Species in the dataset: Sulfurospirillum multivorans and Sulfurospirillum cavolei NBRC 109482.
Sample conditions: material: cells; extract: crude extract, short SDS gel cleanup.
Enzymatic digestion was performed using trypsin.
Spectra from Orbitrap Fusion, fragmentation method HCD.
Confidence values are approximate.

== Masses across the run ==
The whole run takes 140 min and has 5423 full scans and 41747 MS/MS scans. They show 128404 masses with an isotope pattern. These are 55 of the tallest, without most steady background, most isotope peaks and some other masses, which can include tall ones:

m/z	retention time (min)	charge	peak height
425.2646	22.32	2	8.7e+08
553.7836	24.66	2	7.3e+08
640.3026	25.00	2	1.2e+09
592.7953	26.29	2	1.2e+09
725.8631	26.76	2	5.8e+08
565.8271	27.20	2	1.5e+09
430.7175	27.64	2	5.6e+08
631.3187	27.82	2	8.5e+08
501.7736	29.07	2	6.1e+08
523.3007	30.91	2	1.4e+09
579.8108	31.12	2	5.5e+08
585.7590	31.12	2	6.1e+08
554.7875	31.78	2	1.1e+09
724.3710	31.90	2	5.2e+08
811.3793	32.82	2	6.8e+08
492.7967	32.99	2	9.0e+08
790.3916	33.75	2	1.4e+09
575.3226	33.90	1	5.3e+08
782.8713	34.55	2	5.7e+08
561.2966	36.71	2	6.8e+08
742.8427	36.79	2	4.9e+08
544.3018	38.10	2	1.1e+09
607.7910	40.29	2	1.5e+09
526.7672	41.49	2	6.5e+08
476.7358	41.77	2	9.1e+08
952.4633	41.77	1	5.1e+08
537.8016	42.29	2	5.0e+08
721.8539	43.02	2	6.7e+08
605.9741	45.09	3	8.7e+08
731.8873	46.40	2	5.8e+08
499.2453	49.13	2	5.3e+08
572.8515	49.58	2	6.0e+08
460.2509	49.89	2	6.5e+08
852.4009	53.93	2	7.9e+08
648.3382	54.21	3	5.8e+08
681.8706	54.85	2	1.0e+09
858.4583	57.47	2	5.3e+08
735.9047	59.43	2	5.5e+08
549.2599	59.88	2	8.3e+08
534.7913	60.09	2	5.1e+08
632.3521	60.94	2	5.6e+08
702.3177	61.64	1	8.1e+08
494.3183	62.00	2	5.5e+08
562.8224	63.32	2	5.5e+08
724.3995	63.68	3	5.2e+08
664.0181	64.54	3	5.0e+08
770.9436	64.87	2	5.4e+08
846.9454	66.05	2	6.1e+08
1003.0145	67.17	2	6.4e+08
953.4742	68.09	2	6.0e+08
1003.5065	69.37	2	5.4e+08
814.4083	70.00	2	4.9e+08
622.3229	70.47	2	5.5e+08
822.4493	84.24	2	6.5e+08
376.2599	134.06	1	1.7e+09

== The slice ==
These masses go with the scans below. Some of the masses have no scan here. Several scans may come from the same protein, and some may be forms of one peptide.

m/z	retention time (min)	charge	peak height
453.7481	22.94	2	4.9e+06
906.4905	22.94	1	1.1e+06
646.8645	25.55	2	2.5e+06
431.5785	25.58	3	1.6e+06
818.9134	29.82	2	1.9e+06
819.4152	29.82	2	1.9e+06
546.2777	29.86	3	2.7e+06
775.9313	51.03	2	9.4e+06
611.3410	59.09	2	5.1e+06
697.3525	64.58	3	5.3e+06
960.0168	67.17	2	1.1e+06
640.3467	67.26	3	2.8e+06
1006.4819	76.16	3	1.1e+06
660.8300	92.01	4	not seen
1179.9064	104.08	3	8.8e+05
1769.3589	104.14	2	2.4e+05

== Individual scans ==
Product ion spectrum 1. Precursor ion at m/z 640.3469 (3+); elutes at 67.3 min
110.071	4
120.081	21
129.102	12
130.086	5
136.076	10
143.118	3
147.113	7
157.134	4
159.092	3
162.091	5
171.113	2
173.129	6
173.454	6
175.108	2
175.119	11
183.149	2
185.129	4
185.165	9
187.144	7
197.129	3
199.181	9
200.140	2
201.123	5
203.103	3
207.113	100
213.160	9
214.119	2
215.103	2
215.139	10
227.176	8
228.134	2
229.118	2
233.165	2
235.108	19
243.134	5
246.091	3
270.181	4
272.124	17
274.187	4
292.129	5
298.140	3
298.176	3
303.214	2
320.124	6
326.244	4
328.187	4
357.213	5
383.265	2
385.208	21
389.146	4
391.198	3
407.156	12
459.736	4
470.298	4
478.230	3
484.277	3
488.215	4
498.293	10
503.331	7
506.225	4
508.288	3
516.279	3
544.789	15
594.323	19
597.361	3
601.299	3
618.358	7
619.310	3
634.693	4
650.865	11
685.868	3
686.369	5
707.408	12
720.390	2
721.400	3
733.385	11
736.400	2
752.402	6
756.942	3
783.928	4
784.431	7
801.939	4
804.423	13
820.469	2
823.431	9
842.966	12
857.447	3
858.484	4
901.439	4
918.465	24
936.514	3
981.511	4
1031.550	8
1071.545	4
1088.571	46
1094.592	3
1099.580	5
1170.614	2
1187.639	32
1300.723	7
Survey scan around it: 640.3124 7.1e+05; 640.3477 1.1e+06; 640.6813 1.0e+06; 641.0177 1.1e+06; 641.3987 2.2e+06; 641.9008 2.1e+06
Explained peaks:
m/z 175.12: y1 +R
m/z 303.21: y2 +K
m/z 503.33: y4 +SI
m/z 618.36: y5 +D
m/z 733.39: y6 +D
m/z 804.42: y7 +A
m/z 918.47: y8 +N
m/z 459.74: y8++
m/z 1031.55: y9 +L
m/z 516.28: y9++
m/z 1088.57: y10 +G
m/z 544.79: y10++
m/z 1187.64: y11 +V
m/z 594.32: y11++
m/z 1300.72: y12 +I
m/z 650.87: y12++
m/z 707.41: y13++ +L
m/z 756.94: y14++ +V
m/z 842.97: y16++ +GD
m/z 235.11: b2 +SF
m/z 292.13: b3 +G
m/z 407.16: b4 +D
m/z 506.23: b5 +V
m/z 619.31: b6 +L
m/z 200.14: y3-NH3++
m/z 901.44: y8-NH3
m/z 1071.55: y10-NH3
m/z 1170.61: y11-NH3
m/z 389.15: b4-H2O
m/z 488.22: b5-H2O
m/z 601.30: b6-H2O
m/z 207.11: a2
m/z 478.23: a5
m/z 143.12: internal GL-CO
m/z 171.11: internal GL
m/z 173.13: internal SI-CO
m/z 185.17: internal VL-CO
m/z 199.18: internal LI-CO
m/z 201.12: internal SI
m/z 213.16: internal VL
m/z 215.10: internal DV
m/z 227.18: internal LI
m/z 228.13: internal LN
m/z 270.18: internal IVG
m/z 272.12: internal GDV
m/z 320.12: internal FGD
m/z 326.24: internal VLI
m/z 328.19: internal DVL
m/z 383.27: internal LIVG
m/z 385.21: internal GDVL
m/z 120.08: immonium F
Likeliest peptide: SFGDVLIVGLNADDSIKR
Match confidence: 0.99

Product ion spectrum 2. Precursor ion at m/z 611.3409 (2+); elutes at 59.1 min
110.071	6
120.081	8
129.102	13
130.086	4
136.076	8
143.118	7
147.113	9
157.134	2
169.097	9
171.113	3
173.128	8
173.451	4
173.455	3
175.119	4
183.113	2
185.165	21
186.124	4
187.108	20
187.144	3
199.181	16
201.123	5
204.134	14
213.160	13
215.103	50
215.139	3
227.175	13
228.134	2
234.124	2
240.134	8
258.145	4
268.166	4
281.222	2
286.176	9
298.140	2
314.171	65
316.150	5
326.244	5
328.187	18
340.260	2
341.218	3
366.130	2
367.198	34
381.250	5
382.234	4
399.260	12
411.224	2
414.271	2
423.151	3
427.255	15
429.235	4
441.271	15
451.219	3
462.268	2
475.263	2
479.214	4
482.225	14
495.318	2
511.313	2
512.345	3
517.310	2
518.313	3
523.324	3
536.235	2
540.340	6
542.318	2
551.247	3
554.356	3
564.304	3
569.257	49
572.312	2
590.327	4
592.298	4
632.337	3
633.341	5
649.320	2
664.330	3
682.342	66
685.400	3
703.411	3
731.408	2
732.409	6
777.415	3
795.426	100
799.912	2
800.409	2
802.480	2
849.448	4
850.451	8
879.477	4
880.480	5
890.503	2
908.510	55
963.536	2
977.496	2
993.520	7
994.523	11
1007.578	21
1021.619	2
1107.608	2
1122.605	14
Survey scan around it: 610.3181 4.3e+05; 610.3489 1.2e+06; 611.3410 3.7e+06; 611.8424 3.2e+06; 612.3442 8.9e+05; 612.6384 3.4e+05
Explained peaks:
m/z 147.11: y1 +K
m/z 204.13: y2 +G
m/z 367.20: y3 +Y
m/z 482.23: y4 +D
m/z 569.26: y5 +S
m/z 682.34: y6 +L
m/z 795.43: y7 +L
m/z 908.51: y8 +I
m/z 1007.58: y9 +V
m/z 1122.61: y10 +D
m/z 215.10: b2 +VD
m/z 314.17: b3 +V
m/z 427.26: b4 +I
m/z 540.34: b5 +L
m/z 129.10: y1-H2O
m/z 130.09: y1-NH3
m/z 186.12: y2-H2O
m/z 551.25: y5-H2O
m/z 664.33: y6-H2O
m/z 777.42: y7-H2O
m/z 890.50: y8-H2O
m/z 187.11: a2
m/z 286.18: a3
m/z 399.26: a4
m/z 512.35: a5
m/z 173.13: internal LS-CO
m/z 183.11: internal LS-H2O
m/z 185.17: internal VI-CO
m/z 201.12: internal LS
m/z 213.16: internal VI
m/z 298.14: internal LSD-H2O
m/z 316.15: internal LSD
m/z 326.24: internal VIL
m/z 328.19: internal DVI
m/z 340.26: internal ILL
m/z 366.13: internal SDY
m/z 423.15: internal SDYG
m/z 429.24: internal LLSD
m/z 441.27: internal DVIL
m/z 479.21: internal LSDY
m/z 136.08: immonium Y
Likeliest peptide: VDVILLSDYGK
Match confidence: 0.99
Further peaks fit a co-eluting peptide: IINFVDTAGLR (2+), giving y1 175.12, b2 227.18, b3 341.22, y5 517.31, y6 632.34, y7 731.41

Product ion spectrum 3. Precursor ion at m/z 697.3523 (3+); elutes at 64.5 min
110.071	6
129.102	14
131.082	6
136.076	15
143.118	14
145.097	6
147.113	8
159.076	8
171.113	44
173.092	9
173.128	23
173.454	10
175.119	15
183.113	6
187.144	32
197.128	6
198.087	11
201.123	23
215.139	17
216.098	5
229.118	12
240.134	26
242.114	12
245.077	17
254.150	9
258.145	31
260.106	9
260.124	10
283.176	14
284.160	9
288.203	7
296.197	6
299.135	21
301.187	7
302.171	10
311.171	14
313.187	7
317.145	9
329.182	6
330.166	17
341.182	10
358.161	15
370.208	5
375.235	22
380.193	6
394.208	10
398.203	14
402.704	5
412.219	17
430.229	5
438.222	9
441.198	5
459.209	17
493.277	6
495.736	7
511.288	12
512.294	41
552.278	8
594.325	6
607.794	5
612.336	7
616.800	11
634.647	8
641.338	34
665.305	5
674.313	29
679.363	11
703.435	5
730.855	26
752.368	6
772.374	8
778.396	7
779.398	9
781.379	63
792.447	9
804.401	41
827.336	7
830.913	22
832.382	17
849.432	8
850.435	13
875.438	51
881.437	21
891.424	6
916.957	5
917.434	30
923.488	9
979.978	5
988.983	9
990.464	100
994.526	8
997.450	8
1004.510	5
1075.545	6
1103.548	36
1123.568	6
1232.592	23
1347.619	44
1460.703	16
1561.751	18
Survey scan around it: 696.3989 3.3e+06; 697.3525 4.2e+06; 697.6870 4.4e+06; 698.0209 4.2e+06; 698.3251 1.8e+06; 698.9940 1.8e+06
Explained peaks:
m/z 175.12: y1 +R
m/z 288.20: y2 +L
m/z 375.24: y3 +S
m/z 512.29: y4 +H
m/z 641.34: y5 +E
m/z 804.40: y6 +Y
m/z 402.70: y6++
m/z 875.44: y7 +A
m/z 438.22: y7++
m/z 990.46: y8 +D
m/z 495.74: y8++
m/z 1103.55: y9 +I
m/z 552.28: y9++
m/z 1232.59: y10 +E
m/z 616.80: y10++
m/z 1347.62: y11 +D
m/z 674.31: y11++
m/z 1460.70: y12 +L
m/z 730.86: y12++
m/z 1561.75: y13 +T
m/z 781.38: y13++
m/z 830.91: y14++ +V
m/z 881.44: y15++ +T
m/z 916.96: y16++ +A
m/z 988.98: y18++ +GS
m/z 171.11: b2 +LG
m/z 258.15: b3 +S
m/z 329.18: b4 +A
m/z 430.23: b5 +T
m/z 607.79: y10-H2O++
m/z 665.31: y11-H2O++
m/z 772.37: y13-H2O++
m/z 979.98: y18-H2O++
m/z 240.13: b3-H2O
m/z 311.17: b4-H2O
m/z 412.22: b5-H2O
m/z 511.29: b6-H2O
m/z 612.34: b7-H2O
m/z 143.12: a2
m/z 301.19: a4
m/z 131.08: internal SA-CO
m/z 145.10: internal AT-CO
m/z 159.08: internal SA
m/z 173.09: internal AT
m/z 173.13: internal TV-CO
m/z 183.11: internal TV-H2O
m/z 187.14: internal TL-CO
m/z 197.13: internal TL-H2O
m/z 198.09: internal GSA-H2O
m/z 201.12: internal TV
m/z 215.14: internal TL
m/z 216.10: internal GSA
m/z 229.12: internal LD
m/z 242.11: internal SAT-H2O
m/z 245.08: internal DE
m/z 260.12: internal SAT
m/z 284.16: internal TVT-H2O
m/z 302.17: internal TVT
m/z 317.15: internal GSAT
m/z 330.17: internal TLD
m/z 358.16: internal LDE
m/z 459.21: internal TLDE
m/z 110.07: immonium H
m/z 136.08: immonium Y
Likeliest peptide: LGSATVTLDEIDAYEHSLR
Match confidence: 0.99

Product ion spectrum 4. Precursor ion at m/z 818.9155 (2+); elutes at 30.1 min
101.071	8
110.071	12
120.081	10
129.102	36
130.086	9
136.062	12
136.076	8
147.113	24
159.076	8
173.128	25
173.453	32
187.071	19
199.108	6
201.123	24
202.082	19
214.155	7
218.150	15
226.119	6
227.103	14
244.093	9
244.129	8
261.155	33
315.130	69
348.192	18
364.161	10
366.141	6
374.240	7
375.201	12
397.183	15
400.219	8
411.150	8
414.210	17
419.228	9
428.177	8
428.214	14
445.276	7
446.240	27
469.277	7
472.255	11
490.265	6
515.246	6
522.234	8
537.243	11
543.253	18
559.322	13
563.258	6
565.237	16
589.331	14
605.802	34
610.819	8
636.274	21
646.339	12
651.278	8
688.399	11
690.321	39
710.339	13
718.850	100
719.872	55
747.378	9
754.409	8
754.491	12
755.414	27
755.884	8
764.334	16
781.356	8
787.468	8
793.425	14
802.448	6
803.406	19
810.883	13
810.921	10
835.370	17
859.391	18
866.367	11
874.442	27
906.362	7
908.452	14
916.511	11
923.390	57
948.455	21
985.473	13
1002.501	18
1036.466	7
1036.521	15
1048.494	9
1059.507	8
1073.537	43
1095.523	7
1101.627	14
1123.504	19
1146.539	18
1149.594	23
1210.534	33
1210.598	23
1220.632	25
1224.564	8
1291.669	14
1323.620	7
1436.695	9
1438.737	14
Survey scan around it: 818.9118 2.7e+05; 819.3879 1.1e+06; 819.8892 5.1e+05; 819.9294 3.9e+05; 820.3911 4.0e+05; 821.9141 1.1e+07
Explained peaks:
m/z 147.11: y1 +K
m/z 218.15: y2 +A
m/z 445.28: y4 +NI
m/z 589.33: y6 +GS
m/z 688.40: y7 +V
m/z 787.47: y8 +V
m/z 916.51: y9 +E
m/z 1101.63: y11 +GK
m/z 244.09: b3 +GAD
m/z 1048.49: b10
m/z 710.34: b14++
m/z 129.10: y1-H2O
m/z 130.09: y1-NH3
m/z 201.12: y2-NH3
m/z 101.07: a2
m/z 136.08: immonium Y
Likeliest peptide: GADYEGKEVVGSNIAK
Match confidence: 0.90
Further peaks fit a co-eluting peptide: GEQISSIGSQEM[Oxidation]NNK (2+), giving b2 187.07, y2 261.16, b3 315.13, y3 375.20, b4 428.21, b5 515.25, y4 522.23, y5 651.28, y7 866.37, y8 923.39, y9 1036.47, y10 1123.50, y11 1210.53, y12 1323.62

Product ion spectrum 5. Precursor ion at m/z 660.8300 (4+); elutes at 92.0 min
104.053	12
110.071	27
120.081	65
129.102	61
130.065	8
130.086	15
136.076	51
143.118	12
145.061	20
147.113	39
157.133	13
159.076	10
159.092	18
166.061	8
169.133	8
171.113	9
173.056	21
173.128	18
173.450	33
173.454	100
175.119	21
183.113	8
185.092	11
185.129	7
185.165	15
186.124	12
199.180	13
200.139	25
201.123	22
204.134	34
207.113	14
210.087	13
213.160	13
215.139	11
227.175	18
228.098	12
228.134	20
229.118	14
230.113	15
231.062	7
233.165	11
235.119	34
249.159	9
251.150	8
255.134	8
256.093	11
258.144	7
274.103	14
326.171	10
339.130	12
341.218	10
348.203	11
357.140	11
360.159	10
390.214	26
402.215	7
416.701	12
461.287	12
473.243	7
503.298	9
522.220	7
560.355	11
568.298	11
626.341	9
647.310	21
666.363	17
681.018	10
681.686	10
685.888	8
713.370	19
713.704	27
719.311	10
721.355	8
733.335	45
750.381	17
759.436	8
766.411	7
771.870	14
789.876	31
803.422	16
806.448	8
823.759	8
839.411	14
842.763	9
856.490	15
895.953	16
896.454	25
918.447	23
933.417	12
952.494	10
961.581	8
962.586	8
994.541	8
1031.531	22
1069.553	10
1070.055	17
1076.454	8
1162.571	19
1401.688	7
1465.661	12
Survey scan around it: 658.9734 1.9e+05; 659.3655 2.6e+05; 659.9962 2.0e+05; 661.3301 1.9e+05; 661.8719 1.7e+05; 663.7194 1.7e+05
Explained peaks:
m/z 147.11: y1 +K
m/z 204.13: y2 +G
m/z 390.21: y3 +W
m/z 503.30: y4 +L
m/z 666.36: y5 +Y
m/z 803.42: y6 +H
m/z 402.22: y6++
m/z 918.45: y7 +D
m/z 1031.53: y8 +L
m/z 1162.57: y9 +M
m/z 647.31: y10++ +M
m/z 1465.66: y12 +GD
m/z 733.34: y12++
m/z 789.88: y13++ +I
m/z 839.41: y14++ +V
m/z 895.95: y15++ +L
m/z 952.49: y16++ +I
m/z 681.02: y17+++ +H
m/z 1069.55: y18++ +P
m/z 713.37: y18+++
m/z 173.06: b2 +N[Deamidated]G
m/z 274.10: b3 +T
m/z 129.10: y1-H2O
m/z 130.09: y1-NH3
m/z 186.12: y2-H2O
m/z 256.09: b3-H2O
m/z 357.14: b4-H2O
m/z 719.31: b7-H2O
m/z 360.16: b7-H2O++
m/z 416.70: b8-H2O++
m/z 473.24: b9-H2O++
m/z 145.06: a2
m/z 348.20: internal PHI
m/z 461.29: internal PHIL
m/z 560.36: internal PHILV
m/z 104.05: immonium M
m/z 110.07: immonium H
m/z 136.08: immonium Y
m/z 159.09: immonium W
m/z 713.70: y18+++ M+1
m/z 896.45: y15++ M+1
m/z 1070.06: y18++ M+1
Likeliest peptide: N[Deamidated]GTTQPHILVIGDMMLDHYLWGK
Match confidence: 0.98

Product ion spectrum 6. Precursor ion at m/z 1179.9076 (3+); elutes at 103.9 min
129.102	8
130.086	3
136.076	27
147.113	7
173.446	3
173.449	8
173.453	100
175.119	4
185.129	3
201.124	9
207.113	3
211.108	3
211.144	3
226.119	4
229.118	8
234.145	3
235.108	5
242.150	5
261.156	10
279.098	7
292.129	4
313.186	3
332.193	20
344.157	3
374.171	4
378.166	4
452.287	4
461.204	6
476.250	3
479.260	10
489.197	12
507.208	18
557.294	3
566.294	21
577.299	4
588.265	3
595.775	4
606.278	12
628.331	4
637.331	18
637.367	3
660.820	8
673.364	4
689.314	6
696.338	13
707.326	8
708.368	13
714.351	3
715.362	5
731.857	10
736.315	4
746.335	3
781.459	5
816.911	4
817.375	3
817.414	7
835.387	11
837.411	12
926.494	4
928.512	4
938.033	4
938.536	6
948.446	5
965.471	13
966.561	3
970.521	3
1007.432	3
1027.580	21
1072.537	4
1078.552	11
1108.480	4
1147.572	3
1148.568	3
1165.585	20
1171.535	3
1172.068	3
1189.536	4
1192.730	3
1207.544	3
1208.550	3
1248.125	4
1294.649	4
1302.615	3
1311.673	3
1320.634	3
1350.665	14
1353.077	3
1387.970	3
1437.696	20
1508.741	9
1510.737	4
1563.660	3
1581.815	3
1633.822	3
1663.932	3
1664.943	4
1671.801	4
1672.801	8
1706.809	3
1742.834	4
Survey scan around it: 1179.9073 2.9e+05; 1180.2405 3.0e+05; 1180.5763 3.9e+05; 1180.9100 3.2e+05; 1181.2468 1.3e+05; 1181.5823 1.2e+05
Explained peaks:
m/z 147.11: y1 +K
m/z 261.16: y2 +N
m/z 332.19: y3 +A
m/z 479.26: y4 +F
m/z 566.29: y5 +S
m/z 637.33: y6 +A
m/z 708.37: y7 +A
m/z 837.41: y8 +E
m/z 965.47: y9 +Q
m/z 1078.55: y10 +I
m/z 1165.59: y11 +S
m/z 1350.67: y13 +GQ
m/z 1437.70: y14 +S
m/z 1508.74: y15 +A
m/z 1671.80: y16 +Y
m/z 1742.83: y17 +A
m/z 229.12: b2 +EV
m/z 507.21: b4 +YD
m/z 606.28: b5 +V
m/z 707.33: b6 +T
m/z 835.39: b8 +GA
m/z 1007.43: b10 +GD
m/z 1108.48: b11 +T
m/z 1207.54: b12 +V
m/z 1320.63: b13 +L
m/z 129.10: y1-H2O
m/z 130.09: y1-NH3
m/z 948.45: y9-NH3
m/z 1147.57: y11-H2O
m/z 1148.57: y11-NH3
m/z 211.11: b2-H2O
m/z 374.17: b3-H2O
m/z 489.20: b4-H2O
m/z 588.27: b5-H2O
m/z 689.31: b6-H2O
m/z 746.34: b7-H2O
m/z 817.38: b8-H2O
m/z 1189.54: b12-H2O
m/z 1302.62: b13-H2O
m/z 201.12: a2
m/z 185.13: internal LA
m/z 207.11: internal YA-CO
m/z 235.11: internal YA
m/z 242.15: internal IQ
m/z 279.10: internal YD
m/z 292.13: internal GYA
m/z 313.19: internal AALG
m/z 344.16: internal ASGQ
m/z 378.17: internal VYD
m/z 136.08: immonium Y
m/z 1208.55: b12 M+1
Likeliest peptide: EVYDVTGAGDTVLAALGYAYASGQSIQEAASFANK
Match confidence: 0.99

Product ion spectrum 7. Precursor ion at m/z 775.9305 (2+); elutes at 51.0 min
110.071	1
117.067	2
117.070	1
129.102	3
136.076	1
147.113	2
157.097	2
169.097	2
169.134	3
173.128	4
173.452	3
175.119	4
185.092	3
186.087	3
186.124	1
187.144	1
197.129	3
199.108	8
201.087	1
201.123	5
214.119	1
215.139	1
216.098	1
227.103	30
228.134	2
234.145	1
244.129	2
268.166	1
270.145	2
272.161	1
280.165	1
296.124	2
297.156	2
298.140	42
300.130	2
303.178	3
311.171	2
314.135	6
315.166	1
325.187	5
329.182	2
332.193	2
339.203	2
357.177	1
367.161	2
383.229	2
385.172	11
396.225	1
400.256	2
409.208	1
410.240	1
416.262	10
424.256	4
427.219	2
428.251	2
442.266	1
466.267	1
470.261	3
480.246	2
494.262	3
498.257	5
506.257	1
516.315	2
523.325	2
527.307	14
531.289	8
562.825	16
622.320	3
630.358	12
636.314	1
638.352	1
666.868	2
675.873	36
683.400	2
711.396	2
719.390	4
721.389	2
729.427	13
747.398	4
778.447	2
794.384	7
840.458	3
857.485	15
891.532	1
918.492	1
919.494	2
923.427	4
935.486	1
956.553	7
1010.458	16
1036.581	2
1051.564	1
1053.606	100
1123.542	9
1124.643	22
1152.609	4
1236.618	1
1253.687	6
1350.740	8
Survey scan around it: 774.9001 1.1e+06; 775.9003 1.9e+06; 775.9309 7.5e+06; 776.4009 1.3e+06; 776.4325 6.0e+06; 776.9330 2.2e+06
Explained peaks:
m/z 175.12: y1 +R
m/z 303.18: y2 +Q
m/z 416.26: y3 +I
m/z 531.29: y4 +D
m/z 630.36: y5 +V
m/z 729.43: y6 +V
m/z 857.49: y7 +Q
m/z 956.55: y8 +V
m/z 1053.61: y9 +P
m/z 527.31: y9++
m/z 1124.64: y10 +A
m/z 562.83: y10++
m/z 1253.69: y11 +E
m/z 1350.74: y12 +P
m/z 675.87: y12++
m/z 719.39: y13++ +S
m/z 201.12: b2 +IS
m/z 427.22: b4 +PE
m/z 498.26: b5 +A
m/z 840.46: y7-NH3
m/z 1036.58: y9-NH3
m/z 666.87: y12-H2O++
m/z 280.17: b3-H2O
m/z 409.21: b4-H2O
m/z 480.25: b5-H2O
m/z 173.13: a2
m/z 470.26: a5
m/z 157.10: internal SP-CO
m/z 169.10: internal AP
m/z 169.13: internal PV-CO
m/z 185.09: internal SP
m/z 197.13: internal PV
m/z 199.11: internal PE-CO
m/z 201.09: internal EA
m/z 227.10: internal PE
m/z 228.13: internal VQ
m/z 268.17: internal APV
m/z 296.12: internal SPE-H2O
m/z 298.14: internal PEA
m/z 314.14: internal SPE
m/z 325.19: internal PVQ
m/z 357.18: internal DIQ
m/z 385.17: internal SPEA
m/z 396.23: internal APVQ
m/z 424.26: internal PVQV
m/z 494.26: internal PEAPV
m/z 523.33: internal PVQVV
m/z 622.32: internal PEAPVQ
m/z 638.35: internal PVQVVD
Likeliest peptide: ISPEAPVQVVDIQR
Match confidence: 0.99

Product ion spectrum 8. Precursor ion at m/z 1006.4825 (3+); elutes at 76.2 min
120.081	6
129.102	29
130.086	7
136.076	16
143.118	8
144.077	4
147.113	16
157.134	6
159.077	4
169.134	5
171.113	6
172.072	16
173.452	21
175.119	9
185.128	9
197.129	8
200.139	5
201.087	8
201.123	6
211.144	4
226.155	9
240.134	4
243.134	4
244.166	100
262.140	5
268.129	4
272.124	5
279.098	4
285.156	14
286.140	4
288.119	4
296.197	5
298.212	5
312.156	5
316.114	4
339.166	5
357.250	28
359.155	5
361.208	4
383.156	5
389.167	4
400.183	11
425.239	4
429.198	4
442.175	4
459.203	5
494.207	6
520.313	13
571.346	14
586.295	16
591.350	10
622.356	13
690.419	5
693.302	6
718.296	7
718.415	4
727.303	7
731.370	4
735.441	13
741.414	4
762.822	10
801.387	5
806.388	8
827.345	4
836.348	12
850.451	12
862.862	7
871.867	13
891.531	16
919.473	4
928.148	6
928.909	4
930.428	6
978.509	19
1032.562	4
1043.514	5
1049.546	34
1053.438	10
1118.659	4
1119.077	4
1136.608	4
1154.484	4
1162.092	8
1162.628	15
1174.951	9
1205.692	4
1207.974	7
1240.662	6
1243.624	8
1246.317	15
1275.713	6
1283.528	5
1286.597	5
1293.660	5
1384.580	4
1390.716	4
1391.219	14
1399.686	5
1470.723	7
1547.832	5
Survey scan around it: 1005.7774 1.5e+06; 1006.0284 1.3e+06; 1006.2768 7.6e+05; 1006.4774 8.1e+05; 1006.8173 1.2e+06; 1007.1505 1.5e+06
Explained peaks:
m/z 147.11: y1 +K
m/z 244.17: y2 +P
m/z 357.25: y3 +I
m/z 520.31: y4 +Y
m/z 591.35: y5 +A
m/z 690.42: y6 +V
m/z 850.45: y7 +C[Carbamidomethyl]
m/z 978.51: y8 +Q
m/z 1049.55: y9 +A
m/z 1162.63: y10 +L
m/z 1275.71: y11 +L
m/z 279.10: b2 +YD
m/z 1053.44: b9
m/z 1154.48: b10 +T
m/z 1283.53: b11 +E
m/z 1384.58: b12 +T
m/z 836.35: b15++ +SAE
m/z 871.87: b16++ +A
m/z 129.10: y1-H2O
m/z 130.09: y1-NH3
m/z 226.16: y2-H2O
m/z 727.30: b13-H2O++
m/z 762.82: b14-H2O++
m/z 827.35: b15-H2O++
m/z 862.86: b16-H2O++
m/z 143.12: internal VA-CO
m/z 157.13: internal AL-CO
m/z 159.08: internal SA
m/z 171.11: internal VA
m/z 185.13: internal AL
m/z 201.09: internal AE
m/z 211.14: internal IP
m/z 272.12: internal AEA
m/z 288.12: internal SAE
m/z 298.21: internal ALL
m/z 359.16: internal KDD
m/z 389.17: internal ETSA
m/z 459.20: internal AQC[Carbamidomethyl]V
m/z 494.21: internal C[Carbamidomethyl]VAY
m/z 136.08: immonium Y
Likeliest peptide: YDSESKDDITETSAEALLAQC[Carbamidomethyl]VAYIPK
Match confidence: 0.99
Further peaks fit a co-eluting peptide: ESLLVALNELESQPENAR (2+), giving y1 175.12, y5 586.30, y7 801.39, y8 930.43, y9 1043.51, y11 1286.60, y12 1399.69, y13 1470.72

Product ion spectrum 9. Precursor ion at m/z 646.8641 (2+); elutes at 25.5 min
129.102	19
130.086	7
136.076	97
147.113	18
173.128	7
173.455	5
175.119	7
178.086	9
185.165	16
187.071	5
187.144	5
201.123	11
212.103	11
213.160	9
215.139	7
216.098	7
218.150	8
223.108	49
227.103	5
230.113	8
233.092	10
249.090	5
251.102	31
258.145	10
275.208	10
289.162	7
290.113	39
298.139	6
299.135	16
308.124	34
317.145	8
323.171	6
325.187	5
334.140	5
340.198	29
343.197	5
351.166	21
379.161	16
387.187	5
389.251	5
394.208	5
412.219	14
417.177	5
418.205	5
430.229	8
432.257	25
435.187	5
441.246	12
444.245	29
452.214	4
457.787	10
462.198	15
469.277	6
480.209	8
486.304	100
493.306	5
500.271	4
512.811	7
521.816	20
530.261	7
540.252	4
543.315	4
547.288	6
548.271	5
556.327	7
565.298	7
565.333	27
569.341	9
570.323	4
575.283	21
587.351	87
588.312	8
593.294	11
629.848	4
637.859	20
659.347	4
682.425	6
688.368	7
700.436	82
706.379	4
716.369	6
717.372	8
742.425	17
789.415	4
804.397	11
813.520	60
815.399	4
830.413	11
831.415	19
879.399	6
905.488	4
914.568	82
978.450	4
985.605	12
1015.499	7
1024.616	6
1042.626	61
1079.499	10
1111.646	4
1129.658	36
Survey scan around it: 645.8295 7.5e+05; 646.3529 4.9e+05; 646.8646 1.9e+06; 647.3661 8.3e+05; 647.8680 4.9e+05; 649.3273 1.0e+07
Explained peaks:
m/z 147.11: y1 +K
m/z 275.21: y2 +K
m/z 389.25: y3 +N
m/z 486.30: y4 +P
m/z 587.35: y5 +T
m/z 700.44: y6 +I
m/z 813.52: y7 +L
m/z 914.57: y8 +T
m/z 457.79: y8++
m/z 985.61: y9 +A
m/z 493.31: y9++
m/z 1042.63: y10 +G
m/z 521.82: y10++
m/z 1129.66: y11 +S
m/z 565.33: y11++
m/z 251.10: b2 +YS
m/z 308.12: b3 +G
m/z 379.16: b4 +A
m/z 480.21: b5 +T
m/z 593.29: b6 +L
m/z 706.38: b7 +I
m/z 129.10: y1-H2O
m/z 130.09: y1-NH3
m/z 469.28: y4-NH3
m/z 569.34: y5-H2O
m/z 570.32: y5-NH3
m/z 682.43: y6-H2O
m/z 1024.62: y10-H2O
m/z 512.81: y10-H2O++
m/z 1111.65: y11-H2O
m/z 556.33: y11-H2O++
m/z 233.09: b2-H2O
m/z 290.11: b3-H2O
m/z 462.20: b5-H2O
m/z 575.28: b6-H2O
m/z 688.37: b7-H2O
m/z 789.42: b8-H2O
m/z 565.30: b11-NH3++
m/z 223.11: a2
m/z 351.17: a4
m/z 452.21: a5
m/z 637.86: precursor-H2O++
m/z 187.14: internal TL-CO
m/z 212.10: internal PN
m/z 215.14: internal TL
m/z 216.10: internal SGA
m/z 230.11: internal GAT
m/z 317.15: internal SGAT
m/z 340.20: internal PNK
m/z 343.20: internal GATL
m/z 441.25: internal TPNK
m/z 136.08: immonium Y
Likeliest peptide: YSGATLITPNKK
Match confidence: 0.99
Further peaks fit a co-eluting peptide: LVTM[Oxidation]NGAGIENR (2+), giving y1 175.12, b2 213.16, y2 289.16, y3 418.21, y5 588.31, y6 659.35, y7 716.37, y8 830.41

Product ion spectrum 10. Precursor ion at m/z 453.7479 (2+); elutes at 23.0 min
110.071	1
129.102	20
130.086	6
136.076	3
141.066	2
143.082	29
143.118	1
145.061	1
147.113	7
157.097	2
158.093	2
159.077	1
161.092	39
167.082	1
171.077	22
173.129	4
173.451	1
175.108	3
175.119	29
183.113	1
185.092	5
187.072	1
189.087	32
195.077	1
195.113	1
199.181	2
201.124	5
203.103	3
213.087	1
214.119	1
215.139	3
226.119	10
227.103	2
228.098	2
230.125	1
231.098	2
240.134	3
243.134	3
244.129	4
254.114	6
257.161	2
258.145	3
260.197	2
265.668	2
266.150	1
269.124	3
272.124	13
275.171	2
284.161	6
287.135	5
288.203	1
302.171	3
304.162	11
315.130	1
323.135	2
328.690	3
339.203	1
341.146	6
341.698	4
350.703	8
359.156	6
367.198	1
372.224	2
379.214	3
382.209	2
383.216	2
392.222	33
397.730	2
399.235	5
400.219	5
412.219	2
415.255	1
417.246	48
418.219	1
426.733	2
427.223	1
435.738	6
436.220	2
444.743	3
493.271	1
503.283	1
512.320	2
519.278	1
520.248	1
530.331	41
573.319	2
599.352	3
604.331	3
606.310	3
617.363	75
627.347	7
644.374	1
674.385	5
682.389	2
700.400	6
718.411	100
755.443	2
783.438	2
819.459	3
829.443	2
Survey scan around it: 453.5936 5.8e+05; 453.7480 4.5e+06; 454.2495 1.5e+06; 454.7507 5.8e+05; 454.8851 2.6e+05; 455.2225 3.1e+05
Explained peaks:
m/z 175.12: y1 +R
m/z 304.16: y2 +E
m/z 417.25: y3 +I
m/z 530.33: y4 +I
m/z 265.67: y4++
m/z 617.36: y5 +S
m/z 718.41: y6 +T
m/z 819.46: y7 +T
m/z 189.09: b2 +ST
m/z 158.09: y1-NH3
m/z 287.14: y2-NH3
m/z 399.24: y3-H2O
m/z 400.22: y3-NH3
m/z 512.32: y4-H2O
m/z 599.35: y5-H2O
m/z 700.40: y6-H2O
m/z 350.70: y6-H2O++
m/z 171.08: b2-H2O
m/z 272.12: b3-H2O
m/z 359.16: b4-H2O
m/z 161.09: a2
m/z 444.74: precursor-H2O++
m/z 173.13: internal SI-CO
m/z 175.11: internal TT-CO
m/z 183.11: internal SI-H2O
m/z 185.09: internal TT-H2O
m/z 201.12: internal SI
m/z 203.10: internal TT
m/z 215.14: internal IE-CO
m/z 243.13: internal IE
m/z 284.16: internal TSI-H2O
m/z 302.17: internal TSI
m/z 415.26: internal TSII
Likeliest peptide: STTSIIER
Match confidence: 0.99
Further peaks fit a co-eluting peptide: RIELDKTEVQK (3+), giving y1 147.11, y2 275.17, y4 503.28, y5 604.33, b5 627.35, b6 755.44

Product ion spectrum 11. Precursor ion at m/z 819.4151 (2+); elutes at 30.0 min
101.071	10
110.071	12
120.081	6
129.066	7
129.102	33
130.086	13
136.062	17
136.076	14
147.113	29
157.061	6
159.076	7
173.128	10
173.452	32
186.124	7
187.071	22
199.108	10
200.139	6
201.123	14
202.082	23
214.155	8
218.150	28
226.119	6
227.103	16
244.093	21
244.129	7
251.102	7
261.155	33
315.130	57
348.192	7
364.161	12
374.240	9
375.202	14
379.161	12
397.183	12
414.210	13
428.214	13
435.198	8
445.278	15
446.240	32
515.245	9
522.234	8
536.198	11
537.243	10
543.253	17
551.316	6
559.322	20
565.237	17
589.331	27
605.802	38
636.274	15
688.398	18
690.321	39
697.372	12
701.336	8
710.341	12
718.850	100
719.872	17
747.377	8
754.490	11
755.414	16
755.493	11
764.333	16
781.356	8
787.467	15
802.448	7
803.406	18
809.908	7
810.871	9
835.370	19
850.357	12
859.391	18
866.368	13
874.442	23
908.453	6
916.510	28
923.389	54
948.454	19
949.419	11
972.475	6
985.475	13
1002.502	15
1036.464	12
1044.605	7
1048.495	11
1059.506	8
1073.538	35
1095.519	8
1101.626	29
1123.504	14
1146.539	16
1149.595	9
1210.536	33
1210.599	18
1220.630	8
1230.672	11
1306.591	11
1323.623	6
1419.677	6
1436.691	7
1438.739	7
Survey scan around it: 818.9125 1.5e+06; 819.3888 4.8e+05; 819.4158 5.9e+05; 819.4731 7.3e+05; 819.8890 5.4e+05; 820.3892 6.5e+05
Explained peaks:
m/z 147.11: y1 +K
m/z 218.15: y2 +A
m/z 445.28: y4 +NI
m/z 589.33: y6 +GS
m/z 688.40: y7 +V
m/z 787.47: y8 +V
m/z 916.51: y9 +E
m/z 1044.61: y10 +K
m/z 1101.63: y11 +G
m/z 551.32: y11++
m/z 1230.67: y12 +E
m/z 697.37: y13++ +Y
m/z 129.07: b2 +GA
m/z 244.09: b3 +D
m/z 536.20: b5 +YE
m/z 850.36: b8 +GKE
m/z 949.42: b9 +V
m/z 1048.50: b10 +V
m/z 1306.59: b13 +GSN
m/z 1419.68: b14 +I
m/z 710.34: b14++
m/z 129.10: y1-H2O
m/z 130.09: y1-NH3
m/z 200.14: y2-H2O
m/z 201.12: y2-NH3
m/z 701.34: b14-H2O++
m/z 101.07: a2
m/z 809.91: precursor-H2O++
m/z 226.12: internal VGS-H2O
m/z 244.13: internal VGS
m/z 136.08: immonium Y
Likeliest peptide: GADYEGKEVVGSNIAK as its M+1 isotope
Match confidence: 0.99

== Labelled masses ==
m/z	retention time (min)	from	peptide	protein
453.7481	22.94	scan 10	STTSIIER	hldE
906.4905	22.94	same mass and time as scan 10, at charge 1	STTSIIER	hldE
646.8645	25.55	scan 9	YSGATLITPNKK	hldE
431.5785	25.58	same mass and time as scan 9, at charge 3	YSGATLITPNKK	hldE
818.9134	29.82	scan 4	GADYEGKEVVGSNIAK	hldE
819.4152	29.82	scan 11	GADYEGKEVVGSNIAK as its M+1 isotope	hldE
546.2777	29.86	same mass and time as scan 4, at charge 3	GADYEGKEVVGSNIAK	hldE
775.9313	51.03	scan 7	ISPEAPVQVVDIQR	hldE
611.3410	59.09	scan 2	VDVILLSDYGK	hldE
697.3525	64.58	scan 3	LGSATVTLDEIDAYEHSLR	hldE
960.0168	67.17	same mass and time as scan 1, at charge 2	SFGDVLIVGLNADDSIKR	hldE
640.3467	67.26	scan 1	SFGDVLIVGLNADDSIKR	hldE
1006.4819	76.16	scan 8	YDSESKDDITETSAEALLAQC[Carbamidomethyl]VAYIPK	hldE
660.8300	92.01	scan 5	N[Deamidated]GTTQPHILVIGDMMLDHYLWGK	hldE
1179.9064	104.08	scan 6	EVYDVTGAGDTVLAALGYAYASGQSIQEAASFANK	hldE
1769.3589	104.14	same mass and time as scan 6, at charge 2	EVYDVTGAGDTVLAALGYAYASGQSIQEAASFANK	hldE

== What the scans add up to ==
- Scans 1, 2, 3, 4, 5, 6, 7, 8, 9, 10 and 11: 10 peptides of Bifunctional protein HldE (hldE, A0AA86DYX6). These scans cover residues 4-26, 30-43, 118-155, 189-200, 257-291, 300-318, 367-384, 434-449 and 461-468 of its 475 residues.